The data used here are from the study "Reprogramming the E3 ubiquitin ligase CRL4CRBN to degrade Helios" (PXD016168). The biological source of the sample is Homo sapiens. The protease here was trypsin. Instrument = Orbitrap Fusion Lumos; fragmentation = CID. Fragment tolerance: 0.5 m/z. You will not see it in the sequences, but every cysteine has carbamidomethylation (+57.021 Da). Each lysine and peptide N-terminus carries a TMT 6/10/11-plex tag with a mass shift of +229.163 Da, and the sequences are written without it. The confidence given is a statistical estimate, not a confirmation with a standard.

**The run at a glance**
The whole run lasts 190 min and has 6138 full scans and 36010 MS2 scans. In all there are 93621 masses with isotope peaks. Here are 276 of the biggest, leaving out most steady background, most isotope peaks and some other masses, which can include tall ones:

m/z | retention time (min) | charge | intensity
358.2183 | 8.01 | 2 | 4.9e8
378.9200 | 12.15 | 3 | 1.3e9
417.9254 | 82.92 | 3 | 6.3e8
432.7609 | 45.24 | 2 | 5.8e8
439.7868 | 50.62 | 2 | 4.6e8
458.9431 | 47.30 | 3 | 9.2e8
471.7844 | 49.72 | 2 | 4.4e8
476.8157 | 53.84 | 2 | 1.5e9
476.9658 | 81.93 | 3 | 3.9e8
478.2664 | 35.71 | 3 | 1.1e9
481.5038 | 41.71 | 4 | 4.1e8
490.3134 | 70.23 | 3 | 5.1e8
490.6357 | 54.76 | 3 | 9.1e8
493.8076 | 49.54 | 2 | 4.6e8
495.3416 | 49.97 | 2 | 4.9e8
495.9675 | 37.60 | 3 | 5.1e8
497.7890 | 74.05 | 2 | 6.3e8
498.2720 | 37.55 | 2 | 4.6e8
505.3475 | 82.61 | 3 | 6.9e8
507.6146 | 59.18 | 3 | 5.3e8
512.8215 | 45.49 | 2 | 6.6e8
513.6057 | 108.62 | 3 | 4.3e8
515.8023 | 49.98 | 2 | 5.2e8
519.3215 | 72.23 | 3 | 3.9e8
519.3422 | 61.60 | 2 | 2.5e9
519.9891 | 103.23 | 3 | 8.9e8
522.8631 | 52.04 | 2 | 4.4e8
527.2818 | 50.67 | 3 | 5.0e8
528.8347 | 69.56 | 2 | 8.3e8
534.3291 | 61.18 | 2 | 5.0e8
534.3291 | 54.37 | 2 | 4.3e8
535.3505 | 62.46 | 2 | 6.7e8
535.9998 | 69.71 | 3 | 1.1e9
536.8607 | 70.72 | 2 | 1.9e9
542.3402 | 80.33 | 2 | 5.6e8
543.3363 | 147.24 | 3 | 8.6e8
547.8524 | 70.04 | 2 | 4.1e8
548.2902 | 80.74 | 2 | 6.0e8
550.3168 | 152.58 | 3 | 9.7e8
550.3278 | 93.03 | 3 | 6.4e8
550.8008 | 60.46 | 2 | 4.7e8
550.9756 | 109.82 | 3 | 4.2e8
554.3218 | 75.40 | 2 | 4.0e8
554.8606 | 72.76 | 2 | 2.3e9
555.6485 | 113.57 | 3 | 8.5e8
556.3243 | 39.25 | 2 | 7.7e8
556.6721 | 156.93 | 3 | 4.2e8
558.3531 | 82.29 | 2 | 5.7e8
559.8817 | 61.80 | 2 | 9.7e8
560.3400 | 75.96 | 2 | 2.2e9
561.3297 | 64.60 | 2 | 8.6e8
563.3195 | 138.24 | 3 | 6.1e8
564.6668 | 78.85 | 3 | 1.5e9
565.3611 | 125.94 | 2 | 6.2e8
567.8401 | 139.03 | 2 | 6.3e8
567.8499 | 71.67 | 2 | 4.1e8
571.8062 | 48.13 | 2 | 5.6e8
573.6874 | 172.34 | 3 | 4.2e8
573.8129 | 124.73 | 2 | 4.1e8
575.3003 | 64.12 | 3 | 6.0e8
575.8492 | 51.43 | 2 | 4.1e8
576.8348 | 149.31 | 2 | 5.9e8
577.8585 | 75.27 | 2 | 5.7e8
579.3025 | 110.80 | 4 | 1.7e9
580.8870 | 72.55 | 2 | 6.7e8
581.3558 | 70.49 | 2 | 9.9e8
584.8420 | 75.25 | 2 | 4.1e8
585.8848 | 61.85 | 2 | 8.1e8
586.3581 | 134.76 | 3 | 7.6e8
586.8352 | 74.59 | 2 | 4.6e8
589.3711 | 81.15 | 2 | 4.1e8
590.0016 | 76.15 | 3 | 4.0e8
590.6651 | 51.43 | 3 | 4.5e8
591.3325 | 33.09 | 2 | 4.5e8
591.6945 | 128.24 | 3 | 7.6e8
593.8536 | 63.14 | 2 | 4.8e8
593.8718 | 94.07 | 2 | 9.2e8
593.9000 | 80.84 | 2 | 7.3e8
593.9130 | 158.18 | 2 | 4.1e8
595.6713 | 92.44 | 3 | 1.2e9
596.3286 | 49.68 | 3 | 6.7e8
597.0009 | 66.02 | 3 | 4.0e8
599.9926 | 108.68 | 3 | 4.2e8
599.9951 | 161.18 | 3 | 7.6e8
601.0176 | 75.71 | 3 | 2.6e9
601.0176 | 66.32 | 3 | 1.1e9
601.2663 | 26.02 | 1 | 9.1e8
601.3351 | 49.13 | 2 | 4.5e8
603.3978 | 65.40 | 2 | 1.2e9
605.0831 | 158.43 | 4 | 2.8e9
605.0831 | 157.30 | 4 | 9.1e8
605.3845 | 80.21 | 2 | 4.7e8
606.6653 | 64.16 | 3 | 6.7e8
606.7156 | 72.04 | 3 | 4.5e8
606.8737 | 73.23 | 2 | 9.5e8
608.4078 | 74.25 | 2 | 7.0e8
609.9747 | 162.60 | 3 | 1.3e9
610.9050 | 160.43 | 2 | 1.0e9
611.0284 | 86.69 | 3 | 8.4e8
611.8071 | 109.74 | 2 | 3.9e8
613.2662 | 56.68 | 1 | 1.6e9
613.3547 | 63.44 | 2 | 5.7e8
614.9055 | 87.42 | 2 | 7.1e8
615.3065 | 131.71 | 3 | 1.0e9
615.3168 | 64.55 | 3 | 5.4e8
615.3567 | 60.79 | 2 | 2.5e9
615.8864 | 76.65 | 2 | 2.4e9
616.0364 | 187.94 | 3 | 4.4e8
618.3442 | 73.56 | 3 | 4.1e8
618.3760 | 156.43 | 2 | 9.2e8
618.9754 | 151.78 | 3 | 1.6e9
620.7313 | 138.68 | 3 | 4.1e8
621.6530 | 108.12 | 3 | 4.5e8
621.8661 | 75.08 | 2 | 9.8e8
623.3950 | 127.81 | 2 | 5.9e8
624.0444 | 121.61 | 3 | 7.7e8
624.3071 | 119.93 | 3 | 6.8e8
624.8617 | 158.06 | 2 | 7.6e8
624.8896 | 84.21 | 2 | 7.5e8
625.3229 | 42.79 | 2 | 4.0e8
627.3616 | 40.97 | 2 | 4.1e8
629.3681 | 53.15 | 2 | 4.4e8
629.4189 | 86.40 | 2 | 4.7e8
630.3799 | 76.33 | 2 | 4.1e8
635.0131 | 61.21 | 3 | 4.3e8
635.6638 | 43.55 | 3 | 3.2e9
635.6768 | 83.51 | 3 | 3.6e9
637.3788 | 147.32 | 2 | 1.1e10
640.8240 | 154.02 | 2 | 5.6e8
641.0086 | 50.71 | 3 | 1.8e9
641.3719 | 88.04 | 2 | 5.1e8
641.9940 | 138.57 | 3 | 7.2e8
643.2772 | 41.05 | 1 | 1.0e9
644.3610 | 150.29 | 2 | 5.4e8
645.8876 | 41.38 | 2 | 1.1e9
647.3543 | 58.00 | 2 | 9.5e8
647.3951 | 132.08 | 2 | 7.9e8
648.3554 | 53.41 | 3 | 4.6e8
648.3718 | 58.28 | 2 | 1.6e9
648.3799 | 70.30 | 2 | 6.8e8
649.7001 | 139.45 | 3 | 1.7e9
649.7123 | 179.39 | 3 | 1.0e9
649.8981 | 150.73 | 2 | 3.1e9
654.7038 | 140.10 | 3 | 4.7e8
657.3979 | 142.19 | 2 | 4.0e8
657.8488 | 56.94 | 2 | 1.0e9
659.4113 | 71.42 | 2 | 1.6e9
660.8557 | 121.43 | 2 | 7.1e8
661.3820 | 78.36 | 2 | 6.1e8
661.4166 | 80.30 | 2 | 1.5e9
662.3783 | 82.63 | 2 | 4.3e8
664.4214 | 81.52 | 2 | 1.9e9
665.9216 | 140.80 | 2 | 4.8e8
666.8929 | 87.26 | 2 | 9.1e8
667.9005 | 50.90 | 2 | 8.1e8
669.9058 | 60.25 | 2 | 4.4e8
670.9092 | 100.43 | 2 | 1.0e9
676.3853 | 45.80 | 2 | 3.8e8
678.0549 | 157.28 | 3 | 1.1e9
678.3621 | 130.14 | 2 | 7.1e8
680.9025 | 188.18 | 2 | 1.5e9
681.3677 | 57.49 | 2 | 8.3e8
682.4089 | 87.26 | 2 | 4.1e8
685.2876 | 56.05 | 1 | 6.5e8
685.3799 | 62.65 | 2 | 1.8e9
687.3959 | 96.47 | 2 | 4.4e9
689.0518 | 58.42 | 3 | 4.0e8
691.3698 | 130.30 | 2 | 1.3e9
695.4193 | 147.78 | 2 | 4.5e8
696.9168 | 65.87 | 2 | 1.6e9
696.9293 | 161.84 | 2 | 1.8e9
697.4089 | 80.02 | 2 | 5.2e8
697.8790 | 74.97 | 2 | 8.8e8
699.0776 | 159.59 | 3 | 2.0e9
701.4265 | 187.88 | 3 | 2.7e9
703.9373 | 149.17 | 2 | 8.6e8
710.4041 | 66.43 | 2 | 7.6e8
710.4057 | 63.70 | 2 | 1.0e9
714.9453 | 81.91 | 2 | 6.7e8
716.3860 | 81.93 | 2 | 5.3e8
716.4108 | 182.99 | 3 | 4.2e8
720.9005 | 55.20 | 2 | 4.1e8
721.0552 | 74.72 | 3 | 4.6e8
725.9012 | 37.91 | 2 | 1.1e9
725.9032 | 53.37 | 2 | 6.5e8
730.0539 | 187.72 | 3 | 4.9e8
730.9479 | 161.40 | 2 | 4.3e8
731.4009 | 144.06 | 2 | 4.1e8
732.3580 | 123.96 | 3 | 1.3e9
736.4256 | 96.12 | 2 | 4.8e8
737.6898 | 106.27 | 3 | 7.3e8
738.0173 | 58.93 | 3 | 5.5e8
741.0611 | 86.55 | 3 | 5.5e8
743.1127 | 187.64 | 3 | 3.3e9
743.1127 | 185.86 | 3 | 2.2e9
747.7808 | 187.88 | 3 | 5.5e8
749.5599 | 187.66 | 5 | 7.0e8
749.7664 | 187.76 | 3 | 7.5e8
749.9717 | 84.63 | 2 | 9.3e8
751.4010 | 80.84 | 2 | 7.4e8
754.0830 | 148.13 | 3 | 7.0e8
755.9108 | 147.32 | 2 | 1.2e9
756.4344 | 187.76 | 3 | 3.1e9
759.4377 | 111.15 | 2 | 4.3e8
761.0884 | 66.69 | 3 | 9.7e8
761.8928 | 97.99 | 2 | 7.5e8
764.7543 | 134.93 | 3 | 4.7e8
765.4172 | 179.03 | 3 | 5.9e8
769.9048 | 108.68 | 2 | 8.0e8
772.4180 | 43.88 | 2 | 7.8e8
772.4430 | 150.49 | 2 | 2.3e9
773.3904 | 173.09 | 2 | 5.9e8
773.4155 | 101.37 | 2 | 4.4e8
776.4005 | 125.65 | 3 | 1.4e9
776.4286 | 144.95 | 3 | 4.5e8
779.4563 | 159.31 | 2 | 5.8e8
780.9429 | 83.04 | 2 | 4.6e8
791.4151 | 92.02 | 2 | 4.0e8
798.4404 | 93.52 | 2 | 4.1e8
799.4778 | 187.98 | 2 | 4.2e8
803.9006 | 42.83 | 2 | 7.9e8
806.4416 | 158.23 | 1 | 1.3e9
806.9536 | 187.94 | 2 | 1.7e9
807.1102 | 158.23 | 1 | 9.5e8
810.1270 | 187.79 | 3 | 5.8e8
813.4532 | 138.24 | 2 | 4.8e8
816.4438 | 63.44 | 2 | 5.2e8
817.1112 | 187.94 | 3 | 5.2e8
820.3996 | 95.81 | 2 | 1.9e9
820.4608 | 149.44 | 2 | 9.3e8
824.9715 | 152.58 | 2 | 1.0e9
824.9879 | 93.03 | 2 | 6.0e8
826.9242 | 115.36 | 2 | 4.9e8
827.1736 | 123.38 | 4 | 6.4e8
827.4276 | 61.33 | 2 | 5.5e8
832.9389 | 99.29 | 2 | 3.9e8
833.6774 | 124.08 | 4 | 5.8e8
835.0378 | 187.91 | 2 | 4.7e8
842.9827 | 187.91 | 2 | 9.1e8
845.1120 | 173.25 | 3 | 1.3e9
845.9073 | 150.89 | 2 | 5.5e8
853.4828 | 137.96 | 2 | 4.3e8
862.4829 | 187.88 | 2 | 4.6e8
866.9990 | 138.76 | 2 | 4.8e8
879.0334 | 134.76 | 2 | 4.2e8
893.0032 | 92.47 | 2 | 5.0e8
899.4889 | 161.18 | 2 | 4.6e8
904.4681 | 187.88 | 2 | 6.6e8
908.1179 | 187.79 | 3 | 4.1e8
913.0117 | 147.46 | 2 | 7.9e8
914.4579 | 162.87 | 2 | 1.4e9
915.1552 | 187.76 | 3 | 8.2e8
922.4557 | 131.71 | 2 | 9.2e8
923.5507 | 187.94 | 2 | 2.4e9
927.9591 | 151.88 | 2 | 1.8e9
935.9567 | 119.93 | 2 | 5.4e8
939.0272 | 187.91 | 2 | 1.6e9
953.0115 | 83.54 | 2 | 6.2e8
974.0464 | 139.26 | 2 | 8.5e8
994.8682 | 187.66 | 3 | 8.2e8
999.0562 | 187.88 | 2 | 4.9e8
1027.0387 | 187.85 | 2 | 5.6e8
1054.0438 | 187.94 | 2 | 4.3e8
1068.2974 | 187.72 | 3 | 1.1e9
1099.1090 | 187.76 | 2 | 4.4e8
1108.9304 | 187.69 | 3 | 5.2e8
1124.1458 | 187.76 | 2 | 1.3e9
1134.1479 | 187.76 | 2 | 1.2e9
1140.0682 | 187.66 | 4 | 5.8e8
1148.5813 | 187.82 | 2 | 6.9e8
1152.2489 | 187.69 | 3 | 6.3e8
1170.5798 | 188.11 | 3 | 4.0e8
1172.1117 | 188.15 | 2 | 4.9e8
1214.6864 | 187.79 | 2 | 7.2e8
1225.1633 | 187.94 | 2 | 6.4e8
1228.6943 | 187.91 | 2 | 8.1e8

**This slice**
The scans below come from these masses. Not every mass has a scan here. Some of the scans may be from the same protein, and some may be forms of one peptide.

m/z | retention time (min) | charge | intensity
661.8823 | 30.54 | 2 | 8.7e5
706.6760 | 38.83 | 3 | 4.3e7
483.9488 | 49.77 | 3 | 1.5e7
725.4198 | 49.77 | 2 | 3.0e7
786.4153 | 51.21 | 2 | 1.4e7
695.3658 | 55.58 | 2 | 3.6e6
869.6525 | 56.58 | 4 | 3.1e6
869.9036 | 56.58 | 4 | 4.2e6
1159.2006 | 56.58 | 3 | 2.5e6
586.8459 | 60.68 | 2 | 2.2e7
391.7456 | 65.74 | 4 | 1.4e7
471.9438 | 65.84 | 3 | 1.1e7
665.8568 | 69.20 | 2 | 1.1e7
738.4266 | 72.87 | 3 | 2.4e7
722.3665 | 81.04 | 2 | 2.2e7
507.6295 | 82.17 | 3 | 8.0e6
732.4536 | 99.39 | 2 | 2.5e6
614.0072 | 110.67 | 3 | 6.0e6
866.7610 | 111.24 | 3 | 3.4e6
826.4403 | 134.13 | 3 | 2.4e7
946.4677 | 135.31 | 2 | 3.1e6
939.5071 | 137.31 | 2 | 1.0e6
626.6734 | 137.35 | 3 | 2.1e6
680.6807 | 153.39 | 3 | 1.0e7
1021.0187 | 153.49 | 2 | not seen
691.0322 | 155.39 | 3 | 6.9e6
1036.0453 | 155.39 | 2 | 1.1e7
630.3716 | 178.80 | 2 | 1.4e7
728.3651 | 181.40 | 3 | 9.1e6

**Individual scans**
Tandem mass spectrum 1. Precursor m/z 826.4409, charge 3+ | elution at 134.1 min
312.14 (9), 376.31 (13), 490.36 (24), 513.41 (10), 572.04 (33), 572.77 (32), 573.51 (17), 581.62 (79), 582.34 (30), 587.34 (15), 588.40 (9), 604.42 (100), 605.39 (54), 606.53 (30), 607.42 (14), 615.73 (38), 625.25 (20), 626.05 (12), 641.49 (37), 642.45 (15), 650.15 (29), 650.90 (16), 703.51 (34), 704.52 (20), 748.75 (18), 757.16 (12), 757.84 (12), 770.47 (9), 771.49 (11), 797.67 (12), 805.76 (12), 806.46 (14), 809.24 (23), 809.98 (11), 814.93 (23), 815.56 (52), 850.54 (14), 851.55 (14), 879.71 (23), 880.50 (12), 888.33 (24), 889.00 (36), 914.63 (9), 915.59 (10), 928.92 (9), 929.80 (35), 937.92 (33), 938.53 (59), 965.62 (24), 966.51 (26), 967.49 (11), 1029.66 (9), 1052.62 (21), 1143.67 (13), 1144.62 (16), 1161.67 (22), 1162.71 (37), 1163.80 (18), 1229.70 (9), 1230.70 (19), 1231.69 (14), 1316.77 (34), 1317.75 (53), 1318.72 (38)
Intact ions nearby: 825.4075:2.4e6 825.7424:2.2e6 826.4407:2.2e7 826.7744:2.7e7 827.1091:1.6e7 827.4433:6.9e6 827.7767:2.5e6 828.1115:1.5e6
ID: LGLQEGSNNSSPVDFVNNK, 99%
Ion assignments:
mz,ion
376.31,y1 +K
490.36,y2 +N
604.42,y3 +N
703.51,y4 +V
850.54,y5 +F
965.62,y6 +D
1161.67,y8 +PV
581.62,y8++
625.25,y9++ +S
513.41,b3 +LGL
641.49,b4 +Q
770.47,b5 +E
914.63,b7 +GS
572.04,b9++ +NN
1229.70,b10 +S
615.73,b10++
1316.77,b11 +S
757.16,b13++ +PV
888.33,b15++ +DF
937.92,b16++ +V
1143.67,y8-H2O
1230.70,y9-H2O
642.45,b4 M+1
704.52,y4 M+1
1231.69,y9-H2O M+1

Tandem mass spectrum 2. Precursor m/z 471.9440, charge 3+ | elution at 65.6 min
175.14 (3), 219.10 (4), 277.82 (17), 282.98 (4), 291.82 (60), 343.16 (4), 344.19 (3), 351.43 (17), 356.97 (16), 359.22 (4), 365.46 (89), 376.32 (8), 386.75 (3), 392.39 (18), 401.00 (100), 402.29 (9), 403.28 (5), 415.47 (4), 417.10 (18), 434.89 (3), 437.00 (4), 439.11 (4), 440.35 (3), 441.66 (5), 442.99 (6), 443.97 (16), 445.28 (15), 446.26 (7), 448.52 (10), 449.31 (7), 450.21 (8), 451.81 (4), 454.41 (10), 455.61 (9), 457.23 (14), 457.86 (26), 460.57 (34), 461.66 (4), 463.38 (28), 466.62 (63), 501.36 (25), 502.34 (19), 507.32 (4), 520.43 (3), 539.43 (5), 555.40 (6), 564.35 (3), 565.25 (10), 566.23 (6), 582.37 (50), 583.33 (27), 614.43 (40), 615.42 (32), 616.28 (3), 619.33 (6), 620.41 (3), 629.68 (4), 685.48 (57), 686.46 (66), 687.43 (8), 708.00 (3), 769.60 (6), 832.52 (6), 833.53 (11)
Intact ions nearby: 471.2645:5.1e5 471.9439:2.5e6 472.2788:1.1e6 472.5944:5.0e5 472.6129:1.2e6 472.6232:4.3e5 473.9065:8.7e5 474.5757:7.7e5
ID: TNHFAIVNLR, 99%
Ion assignments:
mz,ion
175.14,y1 +R
402.29,y3 +NL
501.36,y4 +V
614.43,y5 +I
685.48,y6 +A
832.52,y7 +F
417.10,y7++
445.28,b2 +TN
582.37,b3 +H
291.82,b3++
365.46,b4++ +F
401.00,b5++ +A
457.23,b6++ +I
565.25,b3-NH3
448.52,b6-H2O++

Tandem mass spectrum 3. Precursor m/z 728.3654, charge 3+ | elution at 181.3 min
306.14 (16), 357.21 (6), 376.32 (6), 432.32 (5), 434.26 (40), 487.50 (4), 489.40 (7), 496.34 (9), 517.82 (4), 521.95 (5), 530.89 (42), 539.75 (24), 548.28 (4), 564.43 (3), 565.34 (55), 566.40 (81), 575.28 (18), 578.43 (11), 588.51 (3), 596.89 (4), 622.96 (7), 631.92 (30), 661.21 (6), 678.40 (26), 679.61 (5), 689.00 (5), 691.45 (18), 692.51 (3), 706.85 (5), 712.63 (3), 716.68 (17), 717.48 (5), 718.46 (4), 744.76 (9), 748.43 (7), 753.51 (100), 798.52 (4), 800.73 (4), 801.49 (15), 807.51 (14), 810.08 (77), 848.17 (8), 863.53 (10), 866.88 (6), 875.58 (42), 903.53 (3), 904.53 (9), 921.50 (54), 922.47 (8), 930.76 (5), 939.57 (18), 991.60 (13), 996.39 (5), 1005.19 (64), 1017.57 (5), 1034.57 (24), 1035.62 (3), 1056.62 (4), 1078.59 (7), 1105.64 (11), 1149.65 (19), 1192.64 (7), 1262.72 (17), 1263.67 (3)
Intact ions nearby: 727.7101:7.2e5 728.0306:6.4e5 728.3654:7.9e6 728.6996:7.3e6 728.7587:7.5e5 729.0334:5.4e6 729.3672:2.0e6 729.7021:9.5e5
ID: AYNIGDQSAINELMQMR, 99%
Ion assignments:
mz,ion
306.14,y2 +MR
434.26,y3 +Q
565.34,y4 +M
678.40,y5 +L
807.51,y6 +E
921.50,y7 +N
1034.57,y8 +I
517.82,y8++
1105.64,y9 +A
1192.64,y10 +S
596.89,y10++
578.43,b3 +AYN
691.45,b4 +I
748.43,b5 +G
863.53,b6 +D
991.60,b7 +Q
496.34,b7++
1078.59,b8 +S
539.75,b8++
1149.65,b9 +A
575.28,b9++
1262.72,b10 +I
631.92,b10++
689.00,b11++ +N
753.51,b12++ +E
810.08,b13++ +L
875.58,b14++ +M
939.57,b15++ +Q
1005.19,b16++ +M
548.28,y4-NH3
903.53,y7-H2O
904.53,y7-NH3
1017.57,y8-NH3
530.89,b8-H2O++
566.40,b9-H2O++
622.96,b10-H2O++
692.51,b4 M+1
922.47,y7 M+1
1035.62,y8 M+1
1263.67,b10 M+1

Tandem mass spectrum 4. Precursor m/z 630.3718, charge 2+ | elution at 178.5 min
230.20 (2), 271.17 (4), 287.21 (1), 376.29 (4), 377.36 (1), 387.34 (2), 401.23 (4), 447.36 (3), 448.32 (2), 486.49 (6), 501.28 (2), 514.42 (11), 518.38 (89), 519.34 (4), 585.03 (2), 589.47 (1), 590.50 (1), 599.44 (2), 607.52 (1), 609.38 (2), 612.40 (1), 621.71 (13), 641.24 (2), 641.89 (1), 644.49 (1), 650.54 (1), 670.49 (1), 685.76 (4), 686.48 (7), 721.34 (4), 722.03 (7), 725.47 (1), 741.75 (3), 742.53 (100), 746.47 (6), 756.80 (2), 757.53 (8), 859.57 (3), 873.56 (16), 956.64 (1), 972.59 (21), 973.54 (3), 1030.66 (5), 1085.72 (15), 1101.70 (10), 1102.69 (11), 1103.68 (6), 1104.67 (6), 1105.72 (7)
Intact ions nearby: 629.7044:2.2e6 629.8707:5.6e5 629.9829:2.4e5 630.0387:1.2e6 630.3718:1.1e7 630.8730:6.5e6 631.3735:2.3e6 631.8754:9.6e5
ID: GNILDMVLR, 99%
Ion assignments:
mz,ion
387.34,y3 +VLR
518.38,y4 +M
746.47,y6 +LD
859.57,y7 +I
287.21,b1 +G
401.23,b2 +N
514.42,b3 +I
742.53,b5 +LD
873.56,b6 +M
972.59,b7 +V
1085.72,b8 +L
271.17,y2-NH3
501.28,y4-NH3
486.49,a3
621.71,p-H2O++
519.34,y4 M+1

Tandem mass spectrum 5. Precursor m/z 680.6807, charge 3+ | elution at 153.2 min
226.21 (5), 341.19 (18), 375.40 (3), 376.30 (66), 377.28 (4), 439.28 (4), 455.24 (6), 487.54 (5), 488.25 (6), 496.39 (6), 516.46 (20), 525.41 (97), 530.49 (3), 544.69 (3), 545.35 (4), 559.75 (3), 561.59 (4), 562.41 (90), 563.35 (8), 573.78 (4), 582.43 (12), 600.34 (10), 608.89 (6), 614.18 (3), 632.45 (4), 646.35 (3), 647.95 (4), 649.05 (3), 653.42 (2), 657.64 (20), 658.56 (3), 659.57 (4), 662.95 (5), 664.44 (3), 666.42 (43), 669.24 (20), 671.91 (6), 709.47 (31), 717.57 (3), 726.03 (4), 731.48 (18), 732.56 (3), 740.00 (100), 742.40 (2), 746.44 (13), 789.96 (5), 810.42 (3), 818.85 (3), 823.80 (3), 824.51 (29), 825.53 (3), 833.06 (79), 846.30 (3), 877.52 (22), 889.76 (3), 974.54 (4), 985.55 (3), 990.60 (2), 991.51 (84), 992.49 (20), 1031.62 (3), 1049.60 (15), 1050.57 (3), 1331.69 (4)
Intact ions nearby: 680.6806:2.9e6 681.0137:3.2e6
ID: IDSSNMNPQDFWK, 99%
Ion assignments:
mz,ion
376.30,y1 +K
562.41,y2 +W
709.47,y3 +F
824.51,y4 +D
1049.60,y6 +PQ
525.41,y6++
582.43,y7++ +N
647.95,y8++ +M
632.45,b4
746.44,b5 +N
877.52,b6 +M
439.28,b6++
991.51,b7 +N
496.39,b7++
608.89,b9++ +PQ
1331.69,b10 +D
666.42,b10++
740.00,b11++ +F
833.06,b12++ +W
1031.62,y6-H2O
516.46,y6-H2O++
657.64,b10-H2O++
377.28,y1 M+1
563.35,y2 M+1
825.53,y4 M+1
992.49,b7 M+1
1050.57,y6 M+1

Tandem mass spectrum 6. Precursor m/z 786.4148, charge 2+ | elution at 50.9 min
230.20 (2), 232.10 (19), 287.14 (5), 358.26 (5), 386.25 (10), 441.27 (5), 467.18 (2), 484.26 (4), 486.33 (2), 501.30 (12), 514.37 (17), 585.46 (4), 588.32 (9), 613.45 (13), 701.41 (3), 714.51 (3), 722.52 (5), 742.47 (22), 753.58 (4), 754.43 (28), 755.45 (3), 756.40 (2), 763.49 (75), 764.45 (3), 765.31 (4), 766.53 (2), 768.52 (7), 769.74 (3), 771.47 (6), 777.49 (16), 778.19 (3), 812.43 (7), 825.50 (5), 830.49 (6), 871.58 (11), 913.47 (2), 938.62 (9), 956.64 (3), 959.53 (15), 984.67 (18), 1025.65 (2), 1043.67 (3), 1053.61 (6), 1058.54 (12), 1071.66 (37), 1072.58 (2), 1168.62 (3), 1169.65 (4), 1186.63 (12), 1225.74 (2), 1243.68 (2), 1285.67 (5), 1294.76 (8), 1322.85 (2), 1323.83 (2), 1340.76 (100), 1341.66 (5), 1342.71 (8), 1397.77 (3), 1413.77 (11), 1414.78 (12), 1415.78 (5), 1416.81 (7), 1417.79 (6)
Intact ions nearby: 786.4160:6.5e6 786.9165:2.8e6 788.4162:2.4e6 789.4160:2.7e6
ID: GVQVET[Formyl]ISPGDGR, 90%
Ion assignments:
mz,ion
232.10,y2 +GR
501.30,y5 +PGD
588.32,y6 +S
701.41,y7 +I
830.49,y8 +T[Formyl]
959.53,y9 +E
1058.54,y10 +V
1186.63,y11 +Q
1285.67,y12 +V
287.14,b1 +G
514.37,b3 +VQ
613.45,b4 +V
742.47,b5 +E
871.58,b6 +T[Formyl]
984.67,b7 +I
1071.66,b8 +S
1225.74,b10 +PG
1340.76,b11 +D
1397.77,b12 +G
484.26,y5-NH3
812.43,y8-H2O
1169.65,y11-NH3
1053.61,b8-H2O
358.26,a2
486.33,a3
585.46,a4
714.51,a5
956.64,a7
1043.67,a8
386.25,b2 or y4-H2O
777.49,p-H2O++
1072.58,b8 M+1
1341.66,b11 M+1

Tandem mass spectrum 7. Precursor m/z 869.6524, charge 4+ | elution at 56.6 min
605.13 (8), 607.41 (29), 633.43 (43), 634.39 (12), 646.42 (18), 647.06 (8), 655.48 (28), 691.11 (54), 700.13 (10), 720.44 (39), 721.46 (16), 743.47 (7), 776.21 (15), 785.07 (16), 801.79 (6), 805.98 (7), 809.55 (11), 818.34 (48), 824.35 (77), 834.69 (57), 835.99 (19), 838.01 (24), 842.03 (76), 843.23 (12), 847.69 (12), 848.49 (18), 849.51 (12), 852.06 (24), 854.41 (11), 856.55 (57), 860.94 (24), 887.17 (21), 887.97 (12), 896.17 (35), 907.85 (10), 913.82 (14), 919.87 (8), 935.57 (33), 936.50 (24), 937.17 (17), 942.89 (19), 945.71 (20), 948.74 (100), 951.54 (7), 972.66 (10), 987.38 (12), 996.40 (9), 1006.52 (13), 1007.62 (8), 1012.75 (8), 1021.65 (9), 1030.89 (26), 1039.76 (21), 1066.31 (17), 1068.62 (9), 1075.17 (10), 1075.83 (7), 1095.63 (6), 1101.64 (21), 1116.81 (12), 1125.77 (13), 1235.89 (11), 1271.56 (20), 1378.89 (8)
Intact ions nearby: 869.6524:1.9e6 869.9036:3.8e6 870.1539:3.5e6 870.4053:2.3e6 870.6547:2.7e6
ID: DVYPSCSSTTASTVGNSSSHNTASQSPDFVR, 90%
Ion assignments:
mz,ion
633.43,y5
720.44,y6 +S
848.49,y7 +Q
935.57,y8 +S
1006.52,y9 +A
896.17,y17++
945.71,y18++ +V
996.40,y19++ +T
1039.76,y20++ +S
1075.17,y21++ +A
607.41,b3 +DVY
951.54,b6 +PSC
743.47,b12++
972.66,b17++
1235.89,b22++
1271.56,b23++ +A
1378.89,b25++ +SQ
1125.77,y22++ or b8
634.39,y5 M+1
721.46,y6 M+1
849.51,y7 M+1
936.50,y8 M+1
1007.62,y9 M+1

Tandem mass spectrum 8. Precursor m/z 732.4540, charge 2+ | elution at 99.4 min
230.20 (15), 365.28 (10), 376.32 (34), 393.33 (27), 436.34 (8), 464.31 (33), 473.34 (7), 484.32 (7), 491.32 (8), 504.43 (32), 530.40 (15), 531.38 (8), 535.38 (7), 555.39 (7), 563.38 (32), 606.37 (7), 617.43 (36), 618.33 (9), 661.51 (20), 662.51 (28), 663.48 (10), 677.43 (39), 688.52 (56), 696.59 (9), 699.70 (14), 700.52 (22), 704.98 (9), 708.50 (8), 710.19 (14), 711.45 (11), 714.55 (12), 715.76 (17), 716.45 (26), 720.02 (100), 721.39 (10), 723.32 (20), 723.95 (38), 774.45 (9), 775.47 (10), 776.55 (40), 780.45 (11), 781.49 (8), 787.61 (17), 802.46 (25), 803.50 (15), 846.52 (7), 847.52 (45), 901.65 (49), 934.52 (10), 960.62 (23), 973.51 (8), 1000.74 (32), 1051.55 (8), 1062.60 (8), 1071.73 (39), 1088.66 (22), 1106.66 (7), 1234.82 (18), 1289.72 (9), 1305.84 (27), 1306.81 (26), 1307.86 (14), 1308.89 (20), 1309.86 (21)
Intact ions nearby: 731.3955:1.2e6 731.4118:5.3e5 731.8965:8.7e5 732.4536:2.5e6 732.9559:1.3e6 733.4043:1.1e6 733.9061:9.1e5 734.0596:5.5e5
ID: YAVNVALQK, 99%
Ion assignments:
mz,ion
376.32,y1 +K
504.43,y2 +Q
617.43,y3 +L
688.52,y4 +A
787.61,y5 +V
901.65,y6 +N
1000.74,y7 +V
1071.73,y8 +A
393.33,b1 +Y
464.31,b2 +A
563.38,b3 +V
677.43,b4 +N
776.55,b5 +V
847.52,b6 +A
960.62,b7 +L
1088.66,b8 +Q
365.28,a1
436.34,a2
535.38,a3
723.32,p-H2O++
618.33,y3 M+1

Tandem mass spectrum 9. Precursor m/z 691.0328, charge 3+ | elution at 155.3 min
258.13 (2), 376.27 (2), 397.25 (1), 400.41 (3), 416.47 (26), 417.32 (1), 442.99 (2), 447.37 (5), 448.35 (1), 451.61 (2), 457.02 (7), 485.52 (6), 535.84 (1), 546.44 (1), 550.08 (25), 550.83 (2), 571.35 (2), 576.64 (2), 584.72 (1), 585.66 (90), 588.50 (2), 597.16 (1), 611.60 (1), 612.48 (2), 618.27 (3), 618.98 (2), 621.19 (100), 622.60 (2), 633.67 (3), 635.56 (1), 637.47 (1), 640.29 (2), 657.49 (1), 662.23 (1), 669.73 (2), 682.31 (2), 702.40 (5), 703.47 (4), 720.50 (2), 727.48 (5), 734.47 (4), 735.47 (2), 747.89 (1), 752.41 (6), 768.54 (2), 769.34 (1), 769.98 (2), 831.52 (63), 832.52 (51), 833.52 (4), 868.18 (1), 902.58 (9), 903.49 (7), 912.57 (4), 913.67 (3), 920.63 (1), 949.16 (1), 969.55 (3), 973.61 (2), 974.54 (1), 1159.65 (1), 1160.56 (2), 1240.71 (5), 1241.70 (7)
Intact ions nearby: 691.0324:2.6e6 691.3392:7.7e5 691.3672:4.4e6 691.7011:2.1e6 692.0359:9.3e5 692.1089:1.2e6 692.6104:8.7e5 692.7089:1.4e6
ID: TAWNPLGEAAPPGELYR, 99%
Ion assignments:
mz,ion
734.47,y6
831.52,y7 +P
416.47,y7++
902.58,y8 +A
1159.65,y11 +GEA
702.40,b4
912.57,b6 +PL
969.55,b7 +G
550.08,b8++ +E
585.66,b9++ +A
1240.71,b10 +A
621.19,b10++
735.47,y6 M+1

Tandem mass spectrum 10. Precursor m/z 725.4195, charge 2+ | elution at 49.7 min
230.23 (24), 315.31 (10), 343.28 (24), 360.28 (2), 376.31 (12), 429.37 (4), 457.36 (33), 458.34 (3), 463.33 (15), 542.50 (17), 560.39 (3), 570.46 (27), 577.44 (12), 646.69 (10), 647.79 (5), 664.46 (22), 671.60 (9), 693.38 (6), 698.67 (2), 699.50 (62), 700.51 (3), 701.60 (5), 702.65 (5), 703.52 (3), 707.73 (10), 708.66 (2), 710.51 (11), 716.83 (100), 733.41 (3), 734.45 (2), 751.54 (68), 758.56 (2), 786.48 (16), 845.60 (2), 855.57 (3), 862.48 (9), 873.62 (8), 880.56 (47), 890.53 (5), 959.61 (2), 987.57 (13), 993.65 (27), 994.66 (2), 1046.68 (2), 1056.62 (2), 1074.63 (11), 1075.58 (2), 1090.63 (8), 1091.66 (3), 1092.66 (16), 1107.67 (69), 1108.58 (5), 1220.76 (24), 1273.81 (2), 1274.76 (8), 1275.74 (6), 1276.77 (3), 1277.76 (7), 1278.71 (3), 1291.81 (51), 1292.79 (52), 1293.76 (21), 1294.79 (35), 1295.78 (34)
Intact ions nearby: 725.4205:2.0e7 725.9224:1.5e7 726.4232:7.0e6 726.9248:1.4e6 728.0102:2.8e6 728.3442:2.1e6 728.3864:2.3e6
ID: LNLESSNSK, 99%
Ion assignments:
mz,ion
376.31,y1 +K
463.33,y2 +S
577.44,y3 +N
664.46,y4 +S
751.54,y5 +S
880.56,y6 +E
993.65,y7 +L
1107.67,y8 +N
343.28,b1 +L
457.36,b2 +N
570.46,b3 +L
699.50,b4 +E
786.48,b5 +S
873.62,b6 +S
987.57,b7 +N
1074.63,b8 +S
560.39,y3-NH3
733.41,y5-H2O
862.48,y6-H2O
1090.63,y8-NH3
855.57,b6-H2O
1056.62,b8-H2O
315.31,a1
429.37,a2
542.50,a3
758.56,a5
845.60,a6
959.61,a7
1046.68,a8
716.83,p-H2O++
458.34,b2 M+1
700.51,b4 M+1
994.66,y7 M+1
1075.58,b8 M+1
1091.66,y8-NH3 M+1
1108.58,y8 M+1

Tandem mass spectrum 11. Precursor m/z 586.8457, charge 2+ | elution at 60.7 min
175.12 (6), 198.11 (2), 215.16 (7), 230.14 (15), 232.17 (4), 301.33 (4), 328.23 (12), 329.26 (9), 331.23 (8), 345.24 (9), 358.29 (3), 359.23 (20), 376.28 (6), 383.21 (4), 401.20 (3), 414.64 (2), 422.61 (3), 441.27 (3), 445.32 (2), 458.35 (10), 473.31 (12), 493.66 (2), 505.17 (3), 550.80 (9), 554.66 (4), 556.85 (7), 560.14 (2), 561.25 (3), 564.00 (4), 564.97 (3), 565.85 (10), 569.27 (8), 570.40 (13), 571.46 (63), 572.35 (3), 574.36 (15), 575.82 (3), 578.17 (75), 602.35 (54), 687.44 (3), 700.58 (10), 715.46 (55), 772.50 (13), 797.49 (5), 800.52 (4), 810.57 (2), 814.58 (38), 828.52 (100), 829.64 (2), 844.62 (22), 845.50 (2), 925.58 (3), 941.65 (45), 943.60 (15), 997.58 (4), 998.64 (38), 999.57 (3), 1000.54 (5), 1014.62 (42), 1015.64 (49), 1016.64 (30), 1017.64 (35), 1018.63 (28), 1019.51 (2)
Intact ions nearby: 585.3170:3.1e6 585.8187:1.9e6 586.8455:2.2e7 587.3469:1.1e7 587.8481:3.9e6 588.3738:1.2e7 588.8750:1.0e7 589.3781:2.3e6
ID: ENELLLGR, 99%
Ion assignments:
mz,ion
175.12,y1 +R
232.17,y2 +G
345.24,y3 +L
458.35,y4 +L
571.46,y5 +L
700.58,y6 +E
814.58,y7 +N
359.23,b1 +E
473.31,b2 +N
602.35,b3 +E
715.46,b4 +L
828.52,b5 +L
941.65,b6 +L
998.64,b7 +G
215.16,y2-NH3
328.23,y3-NH3
441.27,y4-NH3
797.49,y7-NH3
810.57,b5-H2O
331.23,a1
445.32,a2
574.36,a3
687.44,a4
800.52,a5
578.17,p-H2O++
572.35,y5 M+1
829.64,b5 M+1
999.57,b7 M+1

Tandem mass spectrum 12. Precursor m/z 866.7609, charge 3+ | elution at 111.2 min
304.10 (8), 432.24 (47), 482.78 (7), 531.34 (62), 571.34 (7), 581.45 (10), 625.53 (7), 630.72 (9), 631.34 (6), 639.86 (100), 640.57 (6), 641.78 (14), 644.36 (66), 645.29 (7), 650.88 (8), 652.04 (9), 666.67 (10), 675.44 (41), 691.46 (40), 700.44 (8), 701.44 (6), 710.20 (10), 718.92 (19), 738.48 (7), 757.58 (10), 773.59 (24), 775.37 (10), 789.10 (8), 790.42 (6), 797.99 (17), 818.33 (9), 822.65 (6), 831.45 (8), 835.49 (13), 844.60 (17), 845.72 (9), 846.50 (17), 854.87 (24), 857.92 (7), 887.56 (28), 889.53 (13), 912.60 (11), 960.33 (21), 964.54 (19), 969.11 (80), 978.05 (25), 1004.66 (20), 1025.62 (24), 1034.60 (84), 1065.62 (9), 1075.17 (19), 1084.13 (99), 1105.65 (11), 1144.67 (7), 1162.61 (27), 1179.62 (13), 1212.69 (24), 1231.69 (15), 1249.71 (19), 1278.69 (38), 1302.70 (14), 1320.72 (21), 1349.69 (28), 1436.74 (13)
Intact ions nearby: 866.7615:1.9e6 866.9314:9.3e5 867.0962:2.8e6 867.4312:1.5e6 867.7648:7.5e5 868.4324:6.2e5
ID: ESANGFETNVASGTCSIIVQER, 99%
Ion assignments:
mz,ion
304.10,y2 +ER
432.24,y3 +Q
531.34,y4 +V
644.36,y5 +I
757.58,y6 +I
844.60,y7 +S
1004.66,y8 +C
1105.65,y9 +T
1162.61,y10 +G
1249.71,y11 +S
625.53,y11++
1320.72,y12 +A
631.34,b4
835.49,b6 +GF
964.54,b7 +E
482.78,b7++
1065.62,b8 +T
1179.62,b9 +N
1278.69,b10 +V
639.86,b10++
1349.69,b11 +A
675.44,b11++
1436.74,b12 +S
718.92,b12++
797.99,b14++ +GT
978.05,b17++ +CSI
1034.60,b18++ +I
1084.13,b19++ +V
1212.69,b21++ +QE
1144.67,y10-H2O
1231.69,y11-H2O
1302.70,y12-H2O
652.04,y12-H2O++
738.48,b13-H2O++
789.10,b14-H2O++
912.60,b16-H2O++
969.11,b17-H2O++
1025.62,b18-H2O++
1075.17,b19-H2O++
818.33,y15++ or b6-NH3
645.29,y5 M+1
845.72,y7 M+1

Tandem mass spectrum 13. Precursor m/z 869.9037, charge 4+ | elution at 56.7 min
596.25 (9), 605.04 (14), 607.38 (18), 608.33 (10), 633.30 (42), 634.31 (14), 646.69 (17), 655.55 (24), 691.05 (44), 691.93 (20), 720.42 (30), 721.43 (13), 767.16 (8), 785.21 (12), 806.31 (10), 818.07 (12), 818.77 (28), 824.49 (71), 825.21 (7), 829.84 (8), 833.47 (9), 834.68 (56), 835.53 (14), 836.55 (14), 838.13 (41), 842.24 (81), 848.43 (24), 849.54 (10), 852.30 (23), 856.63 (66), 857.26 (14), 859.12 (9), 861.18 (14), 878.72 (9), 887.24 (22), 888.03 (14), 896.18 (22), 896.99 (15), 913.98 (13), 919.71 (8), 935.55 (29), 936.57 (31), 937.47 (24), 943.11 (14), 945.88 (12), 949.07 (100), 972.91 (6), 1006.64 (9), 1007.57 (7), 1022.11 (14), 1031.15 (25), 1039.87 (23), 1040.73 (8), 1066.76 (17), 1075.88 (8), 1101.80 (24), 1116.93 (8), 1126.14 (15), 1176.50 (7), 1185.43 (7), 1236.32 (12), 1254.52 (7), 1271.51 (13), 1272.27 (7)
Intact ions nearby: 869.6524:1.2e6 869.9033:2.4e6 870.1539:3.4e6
ID: DVYPSCSSTTASTVGN[Deamidated]SSSHNTASQSPDFVR, 40%; DVYPSCSSTTASTVGNSSSHNTASQSPDFVR with an M+1 precursor, 35%; DVYPSCSSTTASTVGNSSSHN[Deamidated]TASQSPDFVR, 15%
The 1 Da shift has two readings: isotope or deamidation.
Ion assignments, assuming the first:
mz,ion
633.30,y5
720.42,y6 +S
848.43,y7 +Q
935.55,y8 +S
1006.64,y9 +A
767.16,y14++
945.88,y18++
1075.88,y21++ +AST
1126.14,y22++ +T
607.38,b3 +DVY
972.91,b17++
1185.43,b21++
1236.32,b22++ +T
1271.51,b23++ +A
1254.52,y25-H2O++
634.31,y5 M+1
721.43,y6 M+1
849.54,y7 M+1

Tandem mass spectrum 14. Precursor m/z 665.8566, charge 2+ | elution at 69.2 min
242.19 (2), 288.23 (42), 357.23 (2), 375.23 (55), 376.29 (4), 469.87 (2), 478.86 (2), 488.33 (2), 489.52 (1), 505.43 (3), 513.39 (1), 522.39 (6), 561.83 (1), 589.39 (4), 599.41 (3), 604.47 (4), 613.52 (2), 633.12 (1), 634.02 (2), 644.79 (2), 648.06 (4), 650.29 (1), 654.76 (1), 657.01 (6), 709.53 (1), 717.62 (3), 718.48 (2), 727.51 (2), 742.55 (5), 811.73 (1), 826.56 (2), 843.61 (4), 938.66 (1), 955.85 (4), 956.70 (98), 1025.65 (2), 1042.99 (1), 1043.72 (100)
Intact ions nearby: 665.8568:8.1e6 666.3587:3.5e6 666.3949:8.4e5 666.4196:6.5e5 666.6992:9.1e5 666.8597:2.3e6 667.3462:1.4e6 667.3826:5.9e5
ID: GVQVETISPGD, 99%
Ion assignments:
mz,ion
288.23,y3 +PGD
375.23,y4 +S
589.39,y6 +TI
742.55,b5
843.61,b6 +T
956.70,b7 +I
1043.72,b8 +S
657.01,p-H2O++
376.29,y4 M+1

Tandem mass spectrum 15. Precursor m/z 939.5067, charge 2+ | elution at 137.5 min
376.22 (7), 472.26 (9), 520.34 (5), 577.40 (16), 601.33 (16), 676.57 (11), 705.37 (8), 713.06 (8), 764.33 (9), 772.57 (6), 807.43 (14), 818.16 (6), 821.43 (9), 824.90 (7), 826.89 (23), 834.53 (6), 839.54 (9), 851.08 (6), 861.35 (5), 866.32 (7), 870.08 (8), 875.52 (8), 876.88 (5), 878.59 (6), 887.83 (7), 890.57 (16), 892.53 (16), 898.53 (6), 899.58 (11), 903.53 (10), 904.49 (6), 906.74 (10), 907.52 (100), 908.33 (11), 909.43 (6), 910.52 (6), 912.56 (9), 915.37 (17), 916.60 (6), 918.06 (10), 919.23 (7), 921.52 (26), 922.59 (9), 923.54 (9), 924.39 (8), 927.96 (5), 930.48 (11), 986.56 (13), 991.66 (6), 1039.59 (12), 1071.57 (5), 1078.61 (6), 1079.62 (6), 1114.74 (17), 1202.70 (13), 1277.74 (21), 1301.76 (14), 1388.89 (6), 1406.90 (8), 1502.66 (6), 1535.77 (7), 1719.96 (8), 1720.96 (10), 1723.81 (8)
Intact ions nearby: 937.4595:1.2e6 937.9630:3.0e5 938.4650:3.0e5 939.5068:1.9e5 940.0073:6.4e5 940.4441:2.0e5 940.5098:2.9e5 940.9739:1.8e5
ID: LEEYGAFYVGGSK, 99%
Ion assignments:
mz,ion
376.22,y1 +K
520.34,y3 +GS
577.40,y4 +G
676.57,y5 +V
839.54,y6 +Y
986.56,y7 +F
1114.74,y9 +GA
1277.74,y10 +Y
1406.90,y11 +E
1535.77,y12 +E
472.26,b2 +LE
601.33,b3 +E
764.33,b4 +Y
821.43,b5 +G
892.53,b6 +A
1039.59,b7 +F
1202.70,b8 +Y
1301.76,b9 +V
1502.66,b12 +GGS
1388.89,y11-H2O
930.48,p-H2O++

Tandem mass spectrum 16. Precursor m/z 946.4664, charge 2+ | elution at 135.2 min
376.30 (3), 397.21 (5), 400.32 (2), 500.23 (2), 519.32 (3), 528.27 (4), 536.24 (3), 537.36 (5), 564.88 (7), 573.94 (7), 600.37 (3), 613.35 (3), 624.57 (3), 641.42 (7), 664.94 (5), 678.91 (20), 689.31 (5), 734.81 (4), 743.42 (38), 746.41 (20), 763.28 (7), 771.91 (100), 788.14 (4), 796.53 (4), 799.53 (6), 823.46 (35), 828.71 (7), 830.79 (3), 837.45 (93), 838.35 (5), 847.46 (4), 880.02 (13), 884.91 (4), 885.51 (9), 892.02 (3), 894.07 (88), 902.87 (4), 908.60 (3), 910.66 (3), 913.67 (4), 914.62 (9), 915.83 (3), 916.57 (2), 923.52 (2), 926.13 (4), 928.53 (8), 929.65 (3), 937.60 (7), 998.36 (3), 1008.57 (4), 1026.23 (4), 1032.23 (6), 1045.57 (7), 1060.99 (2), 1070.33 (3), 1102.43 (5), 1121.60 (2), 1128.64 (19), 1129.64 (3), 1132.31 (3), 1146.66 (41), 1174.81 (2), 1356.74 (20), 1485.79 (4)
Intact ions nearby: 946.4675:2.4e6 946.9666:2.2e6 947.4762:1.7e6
ID: VAHSFNCTPIEGMLS, 99%
Ion assignments:
mz,ion
536.24,y5
746.41,y7 +PI
847.46,y8 +T
1121.60,y10 +NC
400.32,b2 +VA
537.36,b3 +H
885.51,b6 +SFN
1045.57,b7 +C
1146.66,b8 +T
1356.74,b10 +PI
678.91,b10++
1485.79,b11 +E
771.91,b12++ +G
837.45,b13++ +M
894.07,b14++ +L
519.32,b3-H2O
1128.64,b8-H2O
743.42,b11++ or a5
937.60,p-H2O++

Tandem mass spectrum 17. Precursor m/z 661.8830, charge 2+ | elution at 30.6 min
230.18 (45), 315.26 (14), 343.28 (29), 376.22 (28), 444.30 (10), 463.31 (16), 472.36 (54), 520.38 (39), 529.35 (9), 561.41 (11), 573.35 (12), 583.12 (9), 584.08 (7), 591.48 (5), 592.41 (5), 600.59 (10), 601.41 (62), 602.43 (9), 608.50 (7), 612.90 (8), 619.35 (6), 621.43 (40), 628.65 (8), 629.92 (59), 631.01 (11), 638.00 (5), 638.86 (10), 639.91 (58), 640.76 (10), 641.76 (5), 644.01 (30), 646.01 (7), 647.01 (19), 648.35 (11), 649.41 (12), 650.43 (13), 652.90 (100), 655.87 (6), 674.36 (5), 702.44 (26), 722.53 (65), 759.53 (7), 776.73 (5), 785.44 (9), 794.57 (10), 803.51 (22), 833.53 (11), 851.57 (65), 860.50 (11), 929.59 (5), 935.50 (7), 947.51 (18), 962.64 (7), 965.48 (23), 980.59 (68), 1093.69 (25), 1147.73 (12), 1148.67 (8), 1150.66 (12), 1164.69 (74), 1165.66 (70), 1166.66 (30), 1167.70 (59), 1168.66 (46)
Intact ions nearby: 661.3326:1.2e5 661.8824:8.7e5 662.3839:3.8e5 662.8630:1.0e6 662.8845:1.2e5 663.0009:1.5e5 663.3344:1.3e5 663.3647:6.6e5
ID: LEETTGSK, 99%
Ion assignments:
mz,ion
376.22,y1 +K
463.31,y2 +S
520.38,y3 +G
621.43,y4 +T
722.53,y5 +T
851.57,y6 +E
980.59,y7 +E
343.28,b1 +L
472.36,b2 +E
601.41,b3 +E
702.44,b4 +T
803.51,b5 +T
860.50,b6 +G
947.51,b7 +S
833.53,y6-H2O
962.64,y7-H2O
785.44,b5-H2O
929.59,b7-H2O
315.26,a1
444.30,a2
573.35,a3
674.36,a4
652.90,p-H2O++
602.43,b3 M+1

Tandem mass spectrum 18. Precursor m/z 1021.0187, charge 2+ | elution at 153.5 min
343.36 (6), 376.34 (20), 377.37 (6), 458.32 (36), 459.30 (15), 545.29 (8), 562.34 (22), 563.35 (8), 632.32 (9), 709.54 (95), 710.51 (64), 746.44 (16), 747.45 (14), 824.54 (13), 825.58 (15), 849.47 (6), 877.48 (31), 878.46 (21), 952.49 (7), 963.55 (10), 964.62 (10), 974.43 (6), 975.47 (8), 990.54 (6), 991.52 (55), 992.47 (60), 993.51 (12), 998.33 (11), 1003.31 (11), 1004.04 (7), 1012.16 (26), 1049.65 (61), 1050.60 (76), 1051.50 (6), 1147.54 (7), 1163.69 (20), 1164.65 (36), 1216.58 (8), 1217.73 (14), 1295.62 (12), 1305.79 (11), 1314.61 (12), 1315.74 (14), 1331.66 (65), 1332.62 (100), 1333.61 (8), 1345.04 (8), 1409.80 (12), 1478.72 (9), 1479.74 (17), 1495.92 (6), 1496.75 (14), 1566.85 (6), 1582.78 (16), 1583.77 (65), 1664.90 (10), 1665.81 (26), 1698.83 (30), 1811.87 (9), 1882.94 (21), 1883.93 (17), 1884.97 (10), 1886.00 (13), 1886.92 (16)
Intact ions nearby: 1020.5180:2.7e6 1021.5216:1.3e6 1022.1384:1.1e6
Relative to scan 5, the neutral mass is about 1.00 Da heavier. Recurring here: that scan's b4, b5, b6, y1, y2, y3, y4 and y6.
ID: IDSSNMN[Deamidated]PQDFWK, 75%; IDSSNMNPQDFWK with an M+1 precursor, 10%
The 1 Da shift has two readings: isotope or deamidation.
Ion assignments, assuming the first:
mz,ion
376.34,y1 +K
562.34,y2 +W
709.54,y3 +F
824.54,y4 +D
952.49,y5 +Q
1049.65,y6 +P
1164.65,y7 +N[Deamidated]
1295.62,y8 +M
1409.80,y9 +N
1496.75,y10 +S
1583.77,y11 +S
1698.83,y12 +D
343.36,b1 +I
458.32,b2 +D
545.29,b3 +S
632.32,b4 +S
746.44,b5 +N
877.48,b6 +M
992.47,b7 +N[Deamidated]
1217.73,b9 +PQ
1332.62,b10 +D
1479.74,b11 +F
1665.81,b12 +W
1147.54,y7-NH3
1478.72,y10-H2O
1566.85,y11-NH3
974.43,b7-H2O
975.47,b7-NH3
1314.61,b10-H2O
849.47,a6
1012.16,p-H2O++
377.37,y1 M+1
459.30,b2 M+1
563.35,y2 M+1
878.46,b6 M+1
993.51,b7 M+1
1333.61,b10 M+1

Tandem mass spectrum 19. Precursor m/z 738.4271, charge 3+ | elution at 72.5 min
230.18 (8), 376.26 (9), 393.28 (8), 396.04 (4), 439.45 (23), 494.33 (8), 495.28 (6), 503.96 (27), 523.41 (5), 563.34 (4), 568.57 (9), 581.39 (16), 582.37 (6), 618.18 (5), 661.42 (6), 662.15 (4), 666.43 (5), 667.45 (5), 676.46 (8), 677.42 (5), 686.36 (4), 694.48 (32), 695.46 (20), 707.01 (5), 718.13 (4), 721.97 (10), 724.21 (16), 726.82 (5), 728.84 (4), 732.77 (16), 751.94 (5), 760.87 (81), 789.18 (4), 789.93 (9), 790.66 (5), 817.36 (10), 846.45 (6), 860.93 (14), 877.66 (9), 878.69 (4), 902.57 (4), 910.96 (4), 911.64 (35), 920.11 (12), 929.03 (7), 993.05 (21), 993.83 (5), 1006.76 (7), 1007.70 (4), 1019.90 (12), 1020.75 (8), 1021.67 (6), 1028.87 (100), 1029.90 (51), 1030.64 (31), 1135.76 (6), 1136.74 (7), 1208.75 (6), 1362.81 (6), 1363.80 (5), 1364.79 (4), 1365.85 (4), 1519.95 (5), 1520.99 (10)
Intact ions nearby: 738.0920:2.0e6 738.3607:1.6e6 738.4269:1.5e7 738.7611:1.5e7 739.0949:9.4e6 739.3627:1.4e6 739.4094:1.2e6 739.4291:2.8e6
ID: YTSIPTSVEESGKK, 99%
Ion assignments:
mz,ion
376.26,y1 +K
790.66,y3 +GK
396.04,y3++
877.66,y4 +S
439.45,y4++
1006.76,y5 +E
503.96,y5++
1135.76,y6 +E
568.57,y6++
618.18,y7++ +V
661.42,y8++ +S
1519.95,y10 +PT
760.87,y10++
817.36,y11++ +I
860.93,y12++ +S
393.28,b1 +Y
494.33,b2 +T
581.39,b3 +S
694.48,b4 +I
563.34,b3-H2O
676.46,b4-H2O
666.43,a4
732.77,p-H2O+++
582.37,b3 M+1
878.69,y4 M+1
1007.70,y5 M+1

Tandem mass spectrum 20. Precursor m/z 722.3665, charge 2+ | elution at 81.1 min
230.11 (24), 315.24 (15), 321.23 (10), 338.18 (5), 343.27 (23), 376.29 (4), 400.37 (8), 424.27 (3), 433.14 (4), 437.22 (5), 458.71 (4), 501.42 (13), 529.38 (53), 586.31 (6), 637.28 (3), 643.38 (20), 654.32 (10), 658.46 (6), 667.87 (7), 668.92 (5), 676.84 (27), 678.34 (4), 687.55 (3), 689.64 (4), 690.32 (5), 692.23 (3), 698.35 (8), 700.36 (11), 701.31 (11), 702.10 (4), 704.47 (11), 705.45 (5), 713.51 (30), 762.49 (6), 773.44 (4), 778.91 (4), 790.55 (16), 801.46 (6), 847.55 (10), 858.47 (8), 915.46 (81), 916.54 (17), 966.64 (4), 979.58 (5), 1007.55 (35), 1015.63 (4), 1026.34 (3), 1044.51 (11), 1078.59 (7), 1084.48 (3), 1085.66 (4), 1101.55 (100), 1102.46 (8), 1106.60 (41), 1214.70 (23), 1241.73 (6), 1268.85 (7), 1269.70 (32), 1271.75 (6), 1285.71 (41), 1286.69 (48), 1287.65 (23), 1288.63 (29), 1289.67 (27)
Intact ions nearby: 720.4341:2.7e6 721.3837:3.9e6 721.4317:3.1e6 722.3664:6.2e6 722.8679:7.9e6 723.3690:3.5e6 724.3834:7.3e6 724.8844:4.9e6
ID: IGEGGFGCVYR, 99%
Ion assignments:
mz,ion
338.18,y2 +YR
437.22,y3 +V
654.32,y5 +GC
801.46,y6 +F
858.47,y7 +G
915.46,y8 +G
1044.51,y9 +E
1101.55,y10 +G
343.27,b1 +I
400.37,b2 +G
529.38,b3 +E
586.31,b4 +G
643.38,b5 +G
790.55,b6 +F
847.55,b7 +G
1007.55,b8 +C
1106.60,b9 +V
1269.70,b10 +Y
321.23,y2-NH3
637.28,y5-NH3
1084.48,y10-NH3
773.44,b6-NH3
315.24,a1
501.42,a3
762.49,a6
979.58,a8
1078.59,a9
1241.73,a10
713.51,p-H2O++
916.54,y8 M+1
1102.46,y10 M+1

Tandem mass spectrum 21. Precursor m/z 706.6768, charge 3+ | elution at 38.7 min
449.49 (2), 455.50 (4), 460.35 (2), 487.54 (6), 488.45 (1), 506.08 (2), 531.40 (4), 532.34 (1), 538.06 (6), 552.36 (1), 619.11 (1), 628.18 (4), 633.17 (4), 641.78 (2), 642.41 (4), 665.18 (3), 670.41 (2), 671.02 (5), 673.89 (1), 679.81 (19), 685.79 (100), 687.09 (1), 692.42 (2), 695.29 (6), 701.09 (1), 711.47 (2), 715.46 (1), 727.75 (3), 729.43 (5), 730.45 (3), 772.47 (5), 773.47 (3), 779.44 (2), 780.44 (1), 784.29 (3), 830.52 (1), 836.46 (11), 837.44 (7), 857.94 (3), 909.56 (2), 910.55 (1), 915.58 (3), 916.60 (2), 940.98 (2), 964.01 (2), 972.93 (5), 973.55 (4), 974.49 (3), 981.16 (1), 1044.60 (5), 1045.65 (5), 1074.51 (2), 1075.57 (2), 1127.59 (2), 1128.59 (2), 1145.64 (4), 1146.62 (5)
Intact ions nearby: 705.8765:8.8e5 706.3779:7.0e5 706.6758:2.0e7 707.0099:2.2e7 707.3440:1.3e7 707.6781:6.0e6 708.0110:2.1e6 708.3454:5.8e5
ID: TEAPTWETHGNLM[Oxidation]TER, 99%
Ion assignments:
mz,ion
779.44,y6
836.46,y7 +G
973.55,y8 +H
487.54,y8++
1074.51,y9 +T
695.29,y11++ +WE
460.35,b2 +TE
531.40,b3 +A
729.43,b5 +PT
915.58,b6 +W
1044.60,b7 +E
1145.64,b8 +T
532.34,b3 M+1
730.45,b5 M+1
780.44,y6 M+1
837.44,y7 M+1

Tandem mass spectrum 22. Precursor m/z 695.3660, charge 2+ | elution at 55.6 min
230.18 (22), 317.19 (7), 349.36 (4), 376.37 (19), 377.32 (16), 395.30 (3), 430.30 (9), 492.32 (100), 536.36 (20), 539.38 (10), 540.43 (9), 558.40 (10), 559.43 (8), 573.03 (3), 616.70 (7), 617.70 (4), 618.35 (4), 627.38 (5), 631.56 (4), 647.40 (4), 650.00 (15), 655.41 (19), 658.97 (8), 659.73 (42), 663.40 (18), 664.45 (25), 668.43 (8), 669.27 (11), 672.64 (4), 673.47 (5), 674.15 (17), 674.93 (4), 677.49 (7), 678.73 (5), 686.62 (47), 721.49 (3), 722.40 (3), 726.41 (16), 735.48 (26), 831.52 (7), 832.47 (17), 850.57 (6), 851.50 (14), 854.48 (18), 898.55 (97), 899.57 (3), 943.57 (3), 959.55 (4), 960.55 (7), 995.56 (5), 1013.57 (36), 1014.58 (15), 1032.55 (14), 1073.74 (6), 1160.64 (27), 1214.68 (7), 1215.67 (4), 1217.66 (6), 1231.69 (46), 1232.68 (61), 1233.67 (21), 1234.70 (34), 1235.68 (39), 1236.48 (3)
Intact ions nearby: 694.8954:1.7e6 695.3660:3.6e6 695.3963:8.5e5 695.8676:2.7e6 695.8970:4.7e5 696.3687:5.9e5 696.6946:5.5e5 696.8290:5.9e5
ID: FDYAQCK, 99%
Ion assignments:
mz,ion
376.37,y1 +K
536.36,y2 +C
664.45,y3 +Q
735.48,y4 +A
898.55,y5 +Y
1013.57,y6 +D
377.32,b1 +F
492.32,b2 +D
655.41,b3 +Y
726.41,b4 +A
854.48,b5 +Q
1014.58,b6 +C
647.40,y3-NH3
995.56,y6-H2O
349.36,a1
627.38,a3
686.62,p-H2O++
899.57,y5 M+1

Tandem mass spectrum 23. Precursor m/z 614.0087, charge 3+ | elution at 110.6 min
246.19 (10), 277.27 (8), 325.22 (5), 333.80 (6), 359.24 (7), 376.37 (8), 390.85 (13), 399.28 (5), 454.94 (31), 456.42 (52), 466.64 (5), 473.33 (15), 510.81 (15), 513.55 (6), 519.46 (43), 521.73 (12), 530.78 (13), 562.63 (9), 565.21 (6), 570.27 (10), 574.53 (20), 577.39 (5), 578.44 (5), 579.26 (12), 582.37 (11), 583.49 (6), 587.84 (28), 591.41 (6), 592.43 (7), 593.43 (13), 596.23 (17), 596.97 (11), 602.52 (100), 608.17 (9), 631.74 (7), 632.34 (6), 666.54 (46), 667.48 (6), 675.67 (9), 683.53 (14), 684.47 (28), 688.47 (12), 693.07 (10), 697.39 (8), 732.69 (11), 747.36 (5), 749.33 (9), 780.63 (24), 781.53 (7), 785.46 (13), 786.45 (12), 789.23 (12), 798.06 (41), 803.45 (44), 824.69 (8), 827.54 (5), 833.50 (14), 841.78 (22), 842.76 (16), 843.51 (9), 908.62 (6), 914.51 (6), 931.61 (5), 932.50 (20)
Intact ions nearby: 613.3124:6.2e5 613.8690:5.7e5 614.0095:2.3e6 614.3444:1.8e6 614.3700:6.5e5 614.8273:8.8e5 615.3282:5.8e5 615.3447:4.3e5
ID: LLPLNQEDNTNLAR, 99%
Ion assignments:
mz,ion
246.19,y2 +AR
359.24,y3 +L
473.33,y4 +N
574.53,y5 +T
688.47,y6 +N
803.45,y7 +D
932.50,y8 +E
530.78,y9++ +Q
587.84,y10++ +N
693.07,y12++ +PL
749.33,y13++ +L
456.42,b2 +LL
666.54,b4 +PL
780.63,b5 +N
908.62,b6 +Q
454.94,b6++
519.46,b7++ +E
798.06,b12++
833.50,b13++ +A
785.46,y7-H2O
914.51,y8-H2O
675.67,b10-H2O++
732.69,b11-H2O++
789.23,b12-H2O++
824.69,b13-H2O++
608.17,p-H2O+++
667.48,b4 M+1
781.53,b5 M+1

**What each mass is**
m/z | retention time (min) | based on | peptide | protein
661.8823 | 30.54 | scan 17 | LEETTGSK | DPH2
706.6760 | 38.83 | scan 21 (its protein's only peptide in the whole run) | TEAPTWETHGNLM[Oxidation]TER | NUP188 (rests on one peptide)
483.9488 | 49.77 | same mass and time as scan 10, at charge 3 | LNLESSNSK | CDC27
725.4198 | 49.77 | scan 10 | LNLESSNSK | CDC27
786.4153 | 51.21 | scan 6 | GVQVET[Formyl]ISPGDGR | FKBP1A
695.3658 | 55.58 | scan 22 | FDYAQCK | FBXO38
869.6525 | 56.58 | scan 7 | DVYPSCSSTTASTVGNSSSHNTASQSPDFVR | FBXO38
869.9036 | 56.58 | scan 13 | DVYPSCSSTTASTVGN[Deamidated]SSSHNTASQSPDFVR (uncertain) | FBXO38
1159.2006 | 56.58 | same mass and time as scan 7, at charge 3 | DVYPSCSSTTASTVGNSSSHNTASQSPDFVR | FBXO38
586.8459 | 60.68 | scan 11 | ENELLLGR | ARID4A
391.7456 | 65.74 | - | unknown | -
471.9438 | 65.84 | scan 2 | TNHFAIVNLR | FANCI
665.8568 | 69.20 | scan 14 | GVQVETISPGD | FKBP1A
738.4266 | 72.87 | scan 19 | YTSIPTSVEESGKK | FANCI
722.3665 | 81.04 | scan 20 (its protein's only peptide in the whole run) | IGEGGFGCVYR | IRAK1 (rests on one peptide)
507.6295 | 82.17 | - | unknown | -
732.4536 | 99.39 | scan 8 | YAVNVALQK | FANCI
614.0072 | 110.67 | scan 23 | LLPLNQEDNTNLAR | PRMT5
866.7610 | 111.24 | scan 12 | ESANGFETNVASGTCSIIVQER | ARID4A
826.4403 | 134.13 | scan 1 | LGLQEGSNNSSPVDFVNNK | SPAG5
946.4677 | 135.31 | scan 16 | VAHSFNCTPIEGMLS | PA2G4
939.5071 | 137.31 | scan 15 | LEEYGAFYVGGSK | DPH2
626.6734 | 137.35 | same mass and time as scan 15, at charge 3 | LEEYGAFYVGGSK | DPH2
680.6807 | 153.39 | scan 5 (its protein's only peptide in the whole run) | IDSSNMNPQDFWK | PLCL2 (rests on one peptide)
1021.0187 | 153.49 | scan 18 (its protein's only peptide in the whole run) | IDSSNMN[Deamidated]PQDFWK (uncertain) | PLCL2 (rests on one peptide)
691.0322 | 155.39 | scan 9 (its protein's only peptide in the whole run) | TAWNPLGEAAPPGELYR | HIRIP3 (rests on one peptide)
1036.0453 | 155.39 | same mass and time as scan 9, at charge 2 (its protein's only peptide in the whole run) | TAWNPLGEAAPPGELYR | HIRIP3 (rests on one peptide)
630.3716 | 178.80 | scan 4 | GNILDMVLR | FANCI
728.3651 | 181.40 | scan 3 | AYNIGDQSAINELMQMR | SRP68

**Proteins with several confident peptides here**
- Scans 2, 4, 8 and 19: 4 peptides of Fanconi anemia group I protein (FANCI, Q9NVI1). These scans cover residues 841-849, 885-898, 1069-1078 and 1291-1299 of its 1328 residues.
- Scans 6 and 14: 2 peptides of Peptidyl-prolyl cis-trans isomerase FKBP1A (FKBP1A, P62942). These scans cover residues 2-14 of its 108 residues.
- Scans 7, 13 and 22: 2 peptides of F-box only protein 38 (FBXO38, Q6PIJ6). These scans cover residues 699-729 and 973-979 of its 1188 residues.
- Scans 11 and 12: 2 peptides of AT-rich interactive domain-containing protein 4A (ARID4A, P29374). These scans cover residues 514-521 and 1044-1065 of its 1257 residues.
- Scans 15 and 17: 2 peptides of 2-(3-amino-3-carboxypropyl)histidine synthase subunit 2 (DPH2, Q9BQC3). These scans cover residues 69-76 and 211-223 of its 489 residues.